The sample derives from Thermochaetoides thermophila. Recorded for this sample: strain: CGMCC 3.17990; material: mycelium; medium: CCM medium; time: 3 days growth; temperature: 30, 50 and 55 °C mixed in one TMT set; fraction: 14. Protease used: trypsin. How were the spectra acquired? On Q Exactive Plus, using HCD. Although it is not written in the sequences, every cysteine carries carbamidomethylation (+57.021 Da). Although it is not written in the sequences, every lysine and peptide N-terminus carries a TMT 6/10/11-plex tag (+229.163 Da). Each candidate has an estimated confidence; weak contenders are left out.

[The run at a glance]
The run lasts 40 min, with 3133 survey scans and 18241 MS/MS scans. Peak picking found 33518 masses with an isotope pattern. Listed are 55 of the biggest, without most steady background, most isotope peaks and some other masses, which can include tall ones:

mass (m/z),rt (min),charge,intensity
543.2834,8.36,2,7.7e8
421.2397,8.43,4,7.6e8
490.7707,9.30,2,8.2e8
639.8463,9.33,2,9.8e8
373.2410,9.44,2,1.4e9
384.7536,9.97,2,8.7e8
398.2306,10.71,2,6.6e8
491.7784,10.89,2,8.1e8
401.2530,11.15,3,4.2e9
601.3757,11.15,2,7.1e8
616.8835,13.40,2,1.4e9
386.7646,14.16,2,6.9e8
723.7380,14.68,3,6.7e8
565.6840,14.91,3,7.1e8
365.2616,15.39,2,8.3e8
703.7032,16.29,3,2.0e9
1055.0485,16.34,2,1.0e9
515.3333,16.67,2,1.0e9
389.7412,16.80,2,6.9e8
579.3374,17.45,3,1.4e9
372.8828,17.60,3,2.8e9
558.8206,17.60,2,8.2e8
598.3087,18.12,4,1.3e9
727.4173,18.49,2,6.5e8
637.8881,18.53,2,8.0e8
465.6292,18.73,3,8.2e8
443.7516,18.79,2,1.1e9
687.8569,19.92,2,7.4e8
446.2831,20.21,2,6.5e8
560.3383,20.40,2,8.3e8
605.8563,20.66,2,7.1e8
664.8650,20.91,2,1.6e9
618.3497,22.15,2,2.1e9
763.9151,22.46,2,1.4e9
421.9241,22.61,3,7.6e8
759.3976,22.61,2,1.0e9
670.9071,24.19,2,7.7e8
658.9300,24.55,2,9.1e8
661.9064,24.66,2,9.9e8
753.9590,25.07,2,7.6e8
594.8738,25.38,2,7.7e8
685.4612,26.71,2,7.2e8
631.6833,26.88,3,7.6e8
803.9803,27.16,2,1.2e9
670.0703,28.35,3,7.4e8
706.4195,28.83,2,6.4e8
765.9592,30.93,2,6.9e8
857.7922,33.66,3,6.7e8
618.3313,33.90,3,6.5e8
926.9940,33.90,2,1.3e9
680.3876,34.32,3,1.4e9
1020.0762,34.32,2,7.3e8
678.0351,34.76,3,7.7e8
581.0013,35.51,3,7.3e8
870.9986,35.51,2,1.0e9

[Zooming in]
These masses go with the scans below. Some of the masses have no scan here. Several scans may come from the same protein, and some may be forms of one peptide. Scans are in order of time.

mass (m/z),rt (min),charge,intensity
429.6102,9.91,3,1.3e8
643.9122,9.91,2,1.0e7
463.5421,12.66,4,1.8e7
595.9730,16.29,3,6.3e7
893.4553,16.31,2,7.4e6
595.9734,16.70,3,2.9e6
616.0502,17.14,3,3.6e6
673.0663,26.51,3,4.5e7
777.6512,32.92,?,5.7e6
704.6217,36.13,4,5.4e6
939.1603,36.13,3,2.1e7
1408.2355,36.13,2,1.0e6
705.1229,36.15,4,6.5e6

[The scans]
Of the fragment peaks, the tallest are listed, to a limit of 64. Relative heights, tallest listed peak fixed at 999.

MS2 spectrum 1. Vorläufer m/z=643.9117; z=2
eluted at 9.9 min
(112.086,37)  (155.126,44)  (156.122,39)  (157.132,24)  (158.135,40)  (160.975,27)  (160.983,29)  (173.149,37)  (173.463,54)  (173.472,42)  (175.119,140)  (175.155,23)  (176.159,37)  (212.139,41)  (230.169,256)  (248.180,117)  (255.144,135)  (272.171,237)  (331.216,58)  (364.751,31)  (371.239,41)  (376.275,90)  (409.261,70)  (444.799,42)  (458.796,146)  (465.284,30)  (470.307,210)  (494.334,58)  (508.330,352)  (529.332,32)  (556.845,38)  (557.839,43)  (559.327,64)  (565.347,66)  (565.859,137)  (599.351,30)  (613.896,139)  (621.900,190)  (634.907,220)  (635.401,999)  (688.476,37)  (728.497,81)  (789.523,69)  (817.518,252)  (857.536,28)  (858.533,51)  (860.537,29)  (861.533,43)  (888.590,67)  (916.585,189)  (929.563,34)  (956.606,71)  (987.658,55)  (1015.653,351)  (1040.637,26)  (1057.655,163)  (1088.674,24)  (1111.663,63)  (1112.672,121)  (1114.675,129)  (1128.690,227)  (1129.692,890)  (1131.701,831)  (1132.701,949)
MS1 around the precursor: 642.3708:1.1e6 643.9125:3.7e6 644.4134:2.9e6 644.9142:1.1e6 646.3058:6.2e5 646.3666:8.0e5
Top hit: TKEVVPR
Posterior probability: 99%
Protein: Prohibitin-like protein (CTHT_0041710, G0SAB8, Chaetomium thermophilum)
Peaks accounted for: imm. R-NH3 (112.086), y1 (175.119), cleaved tag (230.169), y2-NH3 (255.144), y2 (272.171), b1 (331.216), y3 (371.239), b4++ (458.796), y4 (470.307), b5++ (508.330), y5 (599.351), prec-H2O++ (634.907), prec-NH3++ (635.401), b2 (688.476), a3 (789.523), b3 (817.518), a4 (888.590), b4 (916.585), y6 (956.606), a5 (987.658), b5 (1015.653)

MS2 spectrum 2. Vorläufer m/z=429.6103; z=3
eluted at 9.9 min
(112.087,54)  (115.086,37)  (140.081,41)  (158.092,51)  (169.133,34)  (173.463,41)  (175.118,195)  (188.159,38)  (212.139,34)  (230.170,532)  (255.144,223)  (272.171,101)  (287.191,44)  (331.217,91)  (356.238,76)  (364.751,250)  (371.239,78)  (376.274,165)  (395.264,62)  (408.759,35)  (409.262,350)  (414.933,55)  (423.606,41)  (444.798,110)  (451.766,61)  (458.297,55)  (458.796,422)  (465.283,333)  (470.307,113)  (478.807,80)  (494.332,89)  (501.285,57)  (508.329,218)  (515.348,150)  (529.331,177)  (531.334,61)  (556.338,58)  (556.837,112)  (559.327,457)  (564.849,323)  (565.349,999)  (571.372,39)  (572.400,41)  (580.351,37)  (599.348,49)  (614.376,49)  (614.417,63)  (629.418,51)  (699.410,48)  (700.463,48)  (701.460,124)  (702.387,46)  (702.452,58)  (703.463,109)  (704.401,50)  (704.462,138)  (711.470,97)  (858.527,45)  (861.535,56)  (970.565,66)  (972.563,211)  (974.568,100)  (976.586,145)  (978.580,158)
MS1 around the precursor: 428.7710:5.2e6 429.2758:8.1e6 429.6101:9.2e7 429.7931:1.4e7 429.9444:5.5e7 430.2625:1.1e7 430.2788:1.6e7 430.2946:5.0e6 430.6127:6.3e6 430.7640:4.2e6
Same neutral mass as scan 1, at another charge and at about the same time. Shared peaks include that scan's b1, b4++, b5++, y1, y2, y3, y4 and y5.
Top hit: TKEVVPR
Posterior probability: 99%
Protein: Prohibitin-like protein (CTHT_0041710, G0SAB8, Chaetomium thermophilum)
Peaks accounted for: imm. R-NH3 (112.087), y1-NH3 (158.092), y1 (175.118), cleaved tag (230.170), y2-NH3 (255.144), y2 (272.171), b1 (331.217), y3 (371.239), b3++ (409.262), prec-H2O+++ (423.606), b4++ (458.796), y4 (470.307), y6++ (478.807), b5++ (508.329), y5 (599.348)

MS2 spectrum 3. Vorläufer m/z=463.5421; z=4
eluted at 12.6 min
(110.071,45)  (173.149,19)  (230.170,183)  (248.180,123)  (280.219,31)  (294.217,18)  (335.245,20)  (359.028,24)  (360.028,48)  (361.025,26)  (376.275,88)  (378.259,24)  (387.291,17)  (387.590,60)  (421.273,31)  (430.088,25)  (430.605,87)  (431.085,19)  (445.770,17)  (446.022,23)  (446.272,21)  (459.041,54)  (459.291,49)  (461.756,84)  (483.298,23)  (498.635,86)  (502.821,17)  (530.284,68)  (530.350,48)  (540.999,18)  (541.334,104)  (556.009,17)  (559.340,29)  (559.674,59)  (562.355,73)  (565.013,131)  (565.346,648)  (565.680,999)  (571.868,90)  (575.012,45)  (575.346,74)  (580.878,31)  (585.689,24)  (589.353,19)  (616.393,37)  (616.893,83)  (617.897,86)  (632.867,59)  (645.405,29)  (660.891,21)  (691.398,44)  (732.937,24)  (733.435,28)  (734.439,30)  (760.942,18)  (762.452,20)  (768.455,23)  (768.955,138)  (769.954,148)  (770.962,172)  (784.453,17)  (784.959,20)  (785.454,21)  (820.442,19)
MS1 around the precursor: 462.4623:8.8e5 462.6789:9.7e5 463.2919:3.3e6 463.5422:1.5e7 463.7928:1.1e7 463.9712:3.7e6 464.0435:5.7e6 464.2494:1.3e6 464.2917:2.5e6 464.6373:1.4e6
Top hit: KSKEEWK
Posterior probability: 99%
Protein: Large ribosomal subunit protein uL18 (HT_0063640, G0SEG2, Chaetomium thermophilum)
Peaks accounted for: cleaved tag (230.170), b1++ (294.217), y1 (376.275), b4+++ (387.590), b5+++ (430.605), prec-H2O++++ (459.041), prec-NH3++++ (459.291), y2 (562.355), b4++ (580.878), y5++ (589.353), y6++ (632.867), b5++ (645.405), y3 (691.398), y4 (820.442)

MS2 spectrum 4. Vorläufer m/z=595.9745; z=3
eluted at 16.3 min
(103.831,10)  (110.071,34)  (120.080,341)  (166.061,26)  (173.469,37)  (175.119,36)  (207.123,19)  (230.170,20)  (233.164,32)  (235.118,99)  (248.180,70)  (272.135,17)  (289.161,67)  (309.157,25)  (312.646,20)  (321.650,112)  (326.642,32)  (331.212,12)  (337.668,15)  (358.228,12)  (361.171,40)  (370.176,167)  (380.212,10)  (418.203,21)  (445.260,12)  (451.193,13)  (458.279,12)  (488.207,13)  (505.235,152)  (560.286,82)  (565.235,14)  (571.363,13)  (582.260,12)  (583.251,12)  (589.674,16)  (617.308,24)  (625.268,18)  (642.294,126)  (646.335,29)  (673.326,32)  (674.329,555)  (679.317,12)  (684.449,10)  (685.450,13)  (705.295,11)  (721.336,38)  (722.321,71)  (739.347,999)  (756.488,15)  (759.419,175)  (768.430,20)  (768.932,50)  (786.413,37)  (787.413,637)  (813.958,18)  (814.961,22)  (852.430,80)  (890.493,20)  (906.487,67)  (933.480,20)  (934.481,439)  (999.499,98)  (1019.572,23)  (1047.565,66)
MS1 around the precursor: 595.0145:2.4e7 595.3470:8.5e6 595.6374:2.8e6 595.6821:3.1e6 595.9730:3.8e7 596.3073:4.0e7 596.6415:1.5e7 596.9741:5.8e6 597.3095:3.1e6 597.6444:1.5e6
Top hit: GASDGGIFIPHSENR
Posterior probability: 99%
Protein: Large ribosomal subunit protein uL18 (HT_0063640, G0SEG2, Chaetomium thermophilum)
Peaks accounted for: imm. H (110.071), imm. F (120.080), y1 (175.119), internal PH-CO (207.123), cleaved tag (230.170), internal PH (235.118), y2-NH3 (272.135), y2 (289.161), y5-H2O++ (312.646), y5++ (321.650), b2 (358.228), y6-H2O++ (361.171), y6++ (370.176), y3 (418.203), b3 (445.260), internal PHSE (451.193), y4-NH3 (488.207), y4 (505.235), b4 (560.286), internal PHSEN (565.235), b5 (617.308), y5-NH3 (625.268), y5 (642.294), a6 (646.335), b6 (674.329), y6-H2O (721.336), y6-NH3 (722.321), y6 (739.347), a7 (759.419), b7 (787.413), y7 (852.430), a8 (906.487), b8 (934.481), y8 (999.499), a9 (1019.572), b9 (1047.565)

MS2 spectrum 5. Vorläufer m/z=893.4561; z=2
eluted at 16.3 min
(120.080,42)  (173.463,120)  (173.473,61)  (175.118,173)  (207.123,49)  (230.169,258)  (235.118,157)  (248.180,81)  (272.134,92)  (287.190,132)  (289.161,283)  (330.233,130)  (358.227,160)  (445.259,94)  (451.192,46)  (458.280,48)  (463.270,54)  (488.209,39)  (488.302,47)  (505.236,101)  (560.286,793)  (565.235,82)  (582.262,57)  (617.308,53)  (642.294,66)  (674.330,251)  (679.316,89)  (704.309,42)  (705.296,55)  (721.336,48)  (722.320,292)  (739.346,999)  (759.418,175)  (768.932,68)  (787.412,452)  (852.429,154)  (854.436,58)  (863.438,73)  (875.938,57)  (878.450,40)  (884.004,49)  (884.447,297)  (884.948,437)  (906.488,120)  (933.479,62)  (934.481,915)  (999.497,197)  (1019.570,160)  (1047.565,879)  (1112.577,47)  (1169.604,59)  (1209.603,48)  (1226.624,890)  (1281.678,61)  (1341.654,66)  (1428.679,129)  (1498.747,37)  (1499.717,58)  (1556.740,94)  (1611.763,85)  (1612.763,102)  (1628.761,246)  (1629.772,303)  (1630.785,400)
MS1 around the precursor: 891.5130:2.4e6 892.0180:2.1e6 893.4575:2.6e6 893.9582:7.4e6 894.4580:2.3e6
The same neutral mass as scan 4, at another charge and at about the same time. The peaks in common include scan 4's b9, y1, y2, y4, y5, y6, y7 and y8.
Top hit: GASDGGIFIPHSENR
Posterior probability: 99%
Protein: Large ribosomal subunit protein uL18 (HT_0063640, G0SEG2, Chaetomium thermophilum)
Peaks accounted for: imm. F (120.080), y1 (175.118), internal PH-CO (207.123), cleaved tag (230.169), internal PH (235.118), y2-NH3 (272.134), b1 (287.190), y2 (289.161), a2 (330.233), b2 (358.227), b3 (445.259), internal PHSE (451.192), y4-NH3 (488.209), y4 (505.236), b4 (560.286), internal PHSEN (565.235), b5 (617.308), y5 (642.294), b6 (674.330), y6-H2O (721.336), y6-NH3 (722.320), y6 (739.346), a7 (759.418), b7 (787.412), y7 (852.429), prec-H2O++ (884.447), prec-NH3++ (884.948), a8 (906.488), b8 (934.481), y8 (999.497), a9 (1019.570), b9 (1047.565), y9 (1112.577), y10 (1169.604), y11-NH3 (1209.603), y11 (1226.624), b11 (1281.678), y12 (1341.654), y13 (1428.679), y14 (1499.717)

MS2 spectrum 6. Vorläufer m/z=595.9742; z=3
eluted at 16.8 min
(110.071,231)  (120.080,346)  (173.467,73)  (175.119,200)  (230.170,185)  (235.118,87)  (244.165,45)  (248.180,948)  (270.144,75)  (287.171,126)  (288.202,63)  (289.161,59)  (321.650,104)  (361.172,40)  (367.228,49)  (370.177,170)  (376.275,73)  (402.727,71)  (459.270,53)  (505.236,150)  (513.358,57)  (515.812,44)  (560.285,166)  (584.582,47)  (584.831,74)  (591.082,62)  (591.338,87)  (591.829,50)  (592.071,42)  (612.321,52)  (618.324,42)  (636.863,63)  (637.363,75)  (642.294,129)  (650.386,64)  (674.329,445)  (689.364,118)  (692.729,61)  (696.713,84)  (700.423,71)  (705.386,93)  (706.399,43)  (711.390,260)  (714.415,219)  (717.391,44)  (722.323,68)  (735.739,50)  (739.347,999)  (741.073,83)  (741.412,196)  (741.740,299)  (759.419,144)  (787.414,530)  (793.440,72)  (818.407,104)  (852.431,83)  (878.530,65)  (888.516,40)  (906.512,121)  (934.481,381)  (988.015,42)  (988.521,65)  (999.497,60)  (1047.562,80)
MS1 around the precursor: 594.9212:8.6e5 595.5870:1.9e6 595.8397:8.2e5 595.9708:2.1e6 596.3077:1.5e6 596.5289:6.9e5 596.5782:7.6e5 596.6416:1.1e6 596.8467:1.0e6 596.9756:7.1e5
Same precursor as scan 4. The peaks in common include scan 4's y2, y4, y5, y5++, y6, y6++, y7 and y8.
Top hit: GASDGGIFIPHSENR
Posterior probability: 99%
Protein: Large ribosomal subunit protein uL18 (HT_0063640, G0SEG2, Chaetomium thermophilum)
Peaks accounted for: imm. H (110.071), imm. F (120.080), y1 (175.119), cleaved tag (230.170), internal PH (235.118), y2 (289.161), y5++ (321.650), y6-H2O++ (361.172), y6++ (370.177), y4 (505.236), b4 (560.285), y5 (642.294), b6 (674.329), y6-NH3 (722.323), y6 (739.347), a7 (759.419), b7 (787.414), y7 (852.431), b8 (934.481), y8 (999.497), b9 (1047.562)

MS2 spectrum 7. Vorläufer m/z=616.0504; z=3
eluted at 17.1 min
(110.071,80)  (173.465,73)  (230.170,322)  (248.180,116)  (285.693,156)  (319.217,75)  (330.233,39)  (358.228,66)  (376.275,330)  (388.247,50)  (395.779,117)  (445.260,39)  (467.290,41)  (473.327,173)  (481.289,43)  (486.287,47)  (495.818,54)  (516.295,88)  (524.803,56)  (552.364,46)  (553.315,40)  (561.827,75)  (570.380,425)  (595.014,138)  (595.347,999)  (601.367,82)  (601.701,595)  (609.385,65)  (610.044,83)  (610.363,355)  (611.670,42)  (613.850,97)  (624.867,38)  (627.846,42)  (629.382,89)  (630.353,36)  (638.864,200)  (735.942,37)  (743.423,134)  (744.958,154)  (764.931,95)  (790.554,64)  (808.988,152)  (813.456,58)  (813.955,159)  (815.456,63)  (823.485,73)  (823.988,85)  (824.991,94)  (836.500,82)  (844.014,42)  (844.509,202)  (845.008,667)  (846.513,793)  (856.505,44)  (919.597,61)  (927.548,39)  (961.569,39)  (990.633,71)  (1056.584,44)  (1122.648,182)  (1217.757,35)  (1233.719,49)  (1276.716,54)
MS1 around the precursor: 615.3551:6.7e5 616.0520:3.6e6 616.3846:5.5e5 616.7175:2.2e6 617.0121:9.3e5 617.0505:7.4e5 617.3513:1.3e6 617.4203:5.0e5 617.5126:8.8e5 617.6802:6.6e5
Top hit: QSAINIAEGKK
Posterior probability: 99%
Protein: Prohibitin-like protein (CTHT_0041710, G0SAB8, Chaetomium thermophilum)
Peaks accounted for: cleaved tag (230.170), a1 (330.233), b1 (358.228), y1 (376.275), y3++ (395.779), b2 (445.260), y5++ (495.818), b3 (516.295), y6++ (552.364), y7++ (609.385), prec-H2O+++ (610.044), b4 (629.382), b10++ (735.942), b5 (743.423), y10++ (744.958), y3 (790.554), b6 (856.505), y4 (919.597), b7 (927.548), y5 (990.633), b8 (1056.584), y7 (1217.757)

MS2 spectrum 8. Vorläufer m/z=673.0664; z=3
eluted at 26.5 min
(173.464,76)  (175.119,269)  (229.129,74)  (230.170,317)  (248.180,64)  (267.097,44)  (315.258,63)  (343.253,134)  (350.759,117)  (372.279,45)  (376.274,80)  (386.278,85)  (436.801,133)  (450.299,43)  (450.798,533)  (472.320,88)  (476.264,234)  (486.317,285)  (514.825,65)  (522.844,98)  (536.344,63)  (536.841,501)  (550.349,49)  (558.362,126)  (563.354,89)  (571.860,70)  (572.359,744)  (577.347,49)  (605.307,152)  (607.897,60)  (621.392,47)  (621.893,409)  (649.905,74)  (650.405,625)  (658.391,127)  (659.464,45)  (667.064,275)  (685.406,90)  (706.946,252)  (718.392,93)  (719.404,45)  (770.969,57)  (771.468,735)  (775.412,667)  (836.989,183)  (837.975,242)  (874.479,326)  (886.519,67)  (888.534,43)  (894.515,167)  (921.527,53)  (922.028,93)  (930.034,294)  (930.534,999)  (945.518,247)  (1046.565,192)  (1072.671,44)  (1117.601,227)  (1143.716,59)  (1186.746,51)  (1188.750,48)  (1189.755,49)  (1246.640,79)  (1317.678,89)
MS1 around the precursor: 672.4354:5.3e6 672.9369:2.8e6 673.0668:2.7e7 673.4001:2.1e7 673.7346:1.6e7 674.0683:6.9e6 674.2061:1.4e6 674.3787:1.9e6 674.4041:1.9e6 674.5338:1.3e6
Top hit: LKAEATAVGIEMVAR
Posterior probability: 99%
Protein: Prohibitin-like protein (CTHT_0041710, G0SAB8, Chaetomium thermophilum)
Peaks accounted for: y1 (175.119), y2-NH3 (229.129), cleaved tag (230.170), a1 (315.258), b1 (343.253), b2++ (350.759), b3++ (386.278), b4++ (450.798), y4 (476.264), b5++ (486.317), b6++ (536.841), b7-H2O++ (563.354), b7++ (572.359), y5 (605.307), b8++ (621.893), b9++ (650.405), prec-H2O+++ (667.064), b10++ (706.946), y6 (718.392), b11++ (771.468), y7 (775.412), b12++ (836.989), y14++ (837.975), y8 (874.479), b13++ (886.519), y9 (945.518), y10 (1046.565), b6 (1072.671), y11 (1117.601), b7 (1143.716), y12 (1246.640), y13 (1317.678)

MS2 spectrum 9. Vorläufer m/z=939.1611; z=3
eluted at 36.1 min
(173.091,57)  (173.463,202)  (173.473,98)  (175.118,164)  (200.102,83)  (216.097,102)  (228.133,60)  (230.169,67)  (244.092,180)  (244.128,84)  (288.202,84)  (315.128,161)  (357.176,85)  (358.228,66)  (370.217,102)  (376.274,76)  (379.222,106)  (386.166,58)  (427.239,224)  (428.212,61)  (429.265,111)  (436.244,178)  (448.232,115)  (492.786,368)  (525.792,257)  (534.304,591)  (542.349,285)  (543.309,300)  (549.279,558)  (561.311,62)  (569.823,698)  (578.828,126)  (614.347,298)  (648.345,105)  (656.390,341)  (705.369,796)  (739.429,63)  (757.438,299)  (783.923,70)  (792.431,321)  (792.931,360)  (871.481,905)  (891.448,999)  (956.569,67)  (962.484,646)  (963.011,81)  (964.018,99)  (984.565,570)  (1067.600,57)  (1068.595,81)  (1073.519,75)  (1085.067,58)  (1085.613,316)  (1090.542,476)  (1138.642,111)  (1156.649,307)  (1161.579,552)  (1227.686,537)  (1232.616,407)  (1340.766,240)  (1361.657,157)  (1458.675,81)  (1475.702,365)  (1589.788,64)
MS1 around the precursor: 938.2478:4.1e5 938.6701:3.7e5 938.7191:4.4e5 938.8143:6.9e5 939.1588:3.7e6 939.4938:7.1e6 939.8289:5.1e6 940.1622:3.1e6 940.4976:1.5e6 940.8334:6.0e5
Top hit: QALNTNITAAINEAAQAWGVTCLR
Posterior probability: 99%
Protein: Prohibitin-like protein (CTHT_0041710, G0SAB8, Chaetomium thermophilum)
Peaks accounted for: internal TA (173.091), y1 (175.118), internal AQ (200.102), internal NT (216.097), internal LN (228.133), cleaved tag (230.169), internal NE (244.092), internal TAA (244.128), y2 (288.202), internal NEA (315.128), internal INE (357.176), b1 (358.228), internal NEAA (386.166), internal AINE (428.212), b2 (429.265), y3 (448.232), b3 (542.349), y4 (549.279), y5 (648.345), b4 (656.390), y6 (705.369), b5-H2O (739.429), b5 (757.438), b6 (871.481), y7 (891.448), a7 (956.569), y8 (962.484), b7 (984.565), b8-H2O (1067.600), y9-NH3 (1073.519), b8 (1085.613), y9 (1090.542), b9-H2O (1138.642), b9 (1156.649), y10 (1161.579), b10 (1227.686), y11 (1232.616), b11 (1340.766), y12 (1361.657), y13-NH3 (1458.675), y13 (1475.702)

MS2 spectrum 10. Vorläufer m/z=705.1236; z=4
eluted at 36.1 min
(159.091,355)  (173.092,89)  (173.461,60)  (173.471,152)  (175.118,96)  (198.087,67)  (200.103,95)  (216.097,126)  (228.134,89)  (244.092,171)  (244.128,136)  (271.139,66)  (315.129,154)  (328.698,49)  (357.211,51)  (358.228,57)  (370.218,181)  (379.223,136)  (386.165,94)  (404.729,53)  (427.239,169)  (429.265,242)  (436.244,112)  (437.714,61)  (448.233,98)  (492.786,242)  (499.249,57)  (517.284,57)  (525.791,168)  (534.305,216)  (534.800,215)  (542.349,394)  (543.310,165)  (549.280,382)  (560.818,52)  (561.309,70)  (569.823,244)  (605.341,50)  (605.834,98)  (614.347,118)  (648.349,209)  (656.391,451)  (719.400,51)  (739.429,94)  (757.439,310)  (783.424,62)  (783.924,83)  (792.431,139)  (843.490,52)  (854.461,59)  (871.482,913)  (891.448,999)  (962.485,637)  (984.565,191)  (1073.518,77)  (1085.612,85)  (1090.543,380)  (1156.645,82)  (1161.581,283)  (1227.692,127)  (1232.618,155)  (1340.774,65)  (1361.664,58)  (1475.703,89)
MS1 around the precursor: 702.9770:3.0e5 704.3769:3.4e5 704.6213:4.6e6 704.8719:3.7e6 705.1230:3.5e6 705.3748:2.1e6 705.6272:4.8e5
Top hit: QALNTNITAAINEAAQAWGVTCLR with an M+2 precursor
Posterior probability: 99%
Protein: Prohibitin-like protein (CTHT_0041710, G0SAB8, Chaetomium thermophilum)
Peaks accounted for: imm. W (159.091), internal TA (173.092), y1 (175.118), internal NT-H2O (198.087), internal AQ (200.103), internal NT (216.097), internal LN (228.134), internal NE (244.092), internal TAA (244.128), internal AAQ (271.139), internal NEA (315.129), internal ITAA (357.211), b1 (358.228), internal NEAA (386.165), b2 (429.265), y7-NH3++ (437.714), y3 (448.233), b3 (542.349), y4 (549.280), y5 (648.349), b4 (656.391), b5-H2O (739.429), b5 (757.439), a6 (843.490), b6-NH3 (854.461), b6 (871.482), y7 (891.448), y8 (962.485), b7 (984.565), y9-NH3 (1073.518), b8 (1085.612), y9 (1090.543), b9 (1156.645), y10 (1161.581), b10 (1227.692), y11 (1232.618), b11 (1340.774), y12 (1361.664), y13 (1475.703)

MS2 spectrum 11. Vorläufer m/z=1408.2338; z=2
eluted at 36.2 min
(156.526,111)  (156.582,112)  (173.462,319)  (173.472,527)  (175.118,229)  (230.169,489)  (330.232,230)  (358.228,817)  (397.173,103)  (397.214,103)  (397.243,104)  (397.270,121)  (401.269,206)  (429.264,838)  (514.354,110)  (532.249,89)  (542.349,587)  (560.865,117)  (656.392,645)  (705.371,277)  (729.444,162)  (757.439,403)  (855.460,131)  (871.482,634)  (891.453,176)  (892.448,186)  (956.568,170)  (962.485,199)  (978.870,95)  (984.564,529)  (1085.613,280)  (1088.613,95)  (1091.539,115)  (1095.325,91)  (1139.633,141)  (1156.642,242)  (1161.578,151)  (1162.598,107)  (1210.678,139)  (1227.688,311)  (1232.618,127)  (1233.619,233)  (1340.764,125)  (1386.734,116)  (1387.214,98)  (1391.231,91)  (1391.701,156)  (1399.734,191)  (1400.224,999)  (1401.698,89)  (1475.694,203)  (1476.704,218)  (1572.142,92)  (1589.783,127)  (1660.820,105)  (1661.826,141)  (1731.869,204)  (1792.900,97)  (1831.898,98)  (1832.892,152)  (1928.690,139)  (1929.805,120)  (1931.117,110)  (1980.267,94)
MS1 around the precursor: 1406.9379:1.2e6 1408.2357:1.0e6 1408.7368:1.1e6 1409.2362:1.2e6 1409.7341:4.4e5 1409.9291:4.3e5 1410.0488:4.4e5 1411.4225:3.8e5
Same neutral mass as scan 9, at another charge and at about the same time. The peaks in common include that scan's b11, y1, y6, y7, y8, y10, y11 and y13.
Top hit: QALNTNITAAINEAAQAWGVTCLR
Posterior probability: 99%
Protein: Prohibitin-like protein (CTHT_0041710, G0SAB8, Chaetomium thermophilum)
Peaks accounted for: y1 (175.118), cleaved tag (230.169), a1 (330.232), b1 (358.228), a2 (401.269), b2 (429.264), a3 (514.354), y4-NH3 (532.249), b3 (542.349), b4 (656.392), y6 (705.371), a5 (729.444), b5 (757.439), b6 (871.482), y7 (891.453), a7 (956.568), y8 (962.485), b7 (984.564), b8 (1085.613), b9-NH3 (1139.633), b9 (1156.642), y10 (1161.578), b10 (1227.688), y11 (1232.618), b11 (1340.764), prec-NH3++ (1399.734), y13 (1475.694), y13 M+1 (1476.704), y17 (1831.898), y17 M+1 (1832.892)

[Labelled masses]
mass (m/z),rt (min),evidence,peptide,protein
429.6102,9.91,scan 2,TKEVVPR,Prohibitin-like protein (G0SAB8)
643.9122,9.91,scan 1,TKEVVPR,Prohibitin-like protein (G0SAB8)
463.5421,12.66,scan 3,KSKEEWK,HT_0063640
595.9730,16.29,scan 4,GASDGGIFIPHSENR,HT_0063640
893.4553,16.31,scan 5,GASDGGIFIPHSENR,HT_0063640
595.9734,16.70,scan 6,GASDGGIFIPHSENR,HT_0063640
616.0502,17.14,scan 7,QSAINIAEGKK,Prohibitin-like protein (G0SAB8)
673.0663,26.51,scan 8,LKAEATAVGIEMVAR,Prohibitin-like protein (G0SAB8)
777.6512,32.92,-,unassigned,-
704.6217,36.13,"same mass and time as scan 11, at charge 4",QALNTNITAAINEAAQAWGVTCLR,Prohibitin-like protein (G0SAB8)
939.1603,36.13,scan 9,QALNTNITAAINEAAQAWGVTCLR,Prohibitin-like protein (G0SAB8)
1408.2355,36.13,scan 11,QALNTNITAAINEAAQAWGVTCLR,Prohibitin-like protein (G0SAB8)
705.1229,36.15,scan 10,QALNTNITAAINEAAQAWGVTCLR with an M+2 precursor,Prohibitin-like protein (G0SAB8)

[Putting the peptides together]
- Scans 1, 2, 7, 8, 9, 10 and 11: 4 peptides of Prohibitin-like protein (CTHT_0041710, G0SAB8, Chaetomium thermophilum). These scans cover residues 203-226, 264-274, 301-315 and 401-407 of its 421 residues.
- Scans 3, 4, 5 and 6: 2 peptides of Large ribosomal subunit protein uL18 (HT_0063640, G0SEG2, Chaetomium thermophilum). These scans cover residues 168-182 and 265-271 of its 304 residues.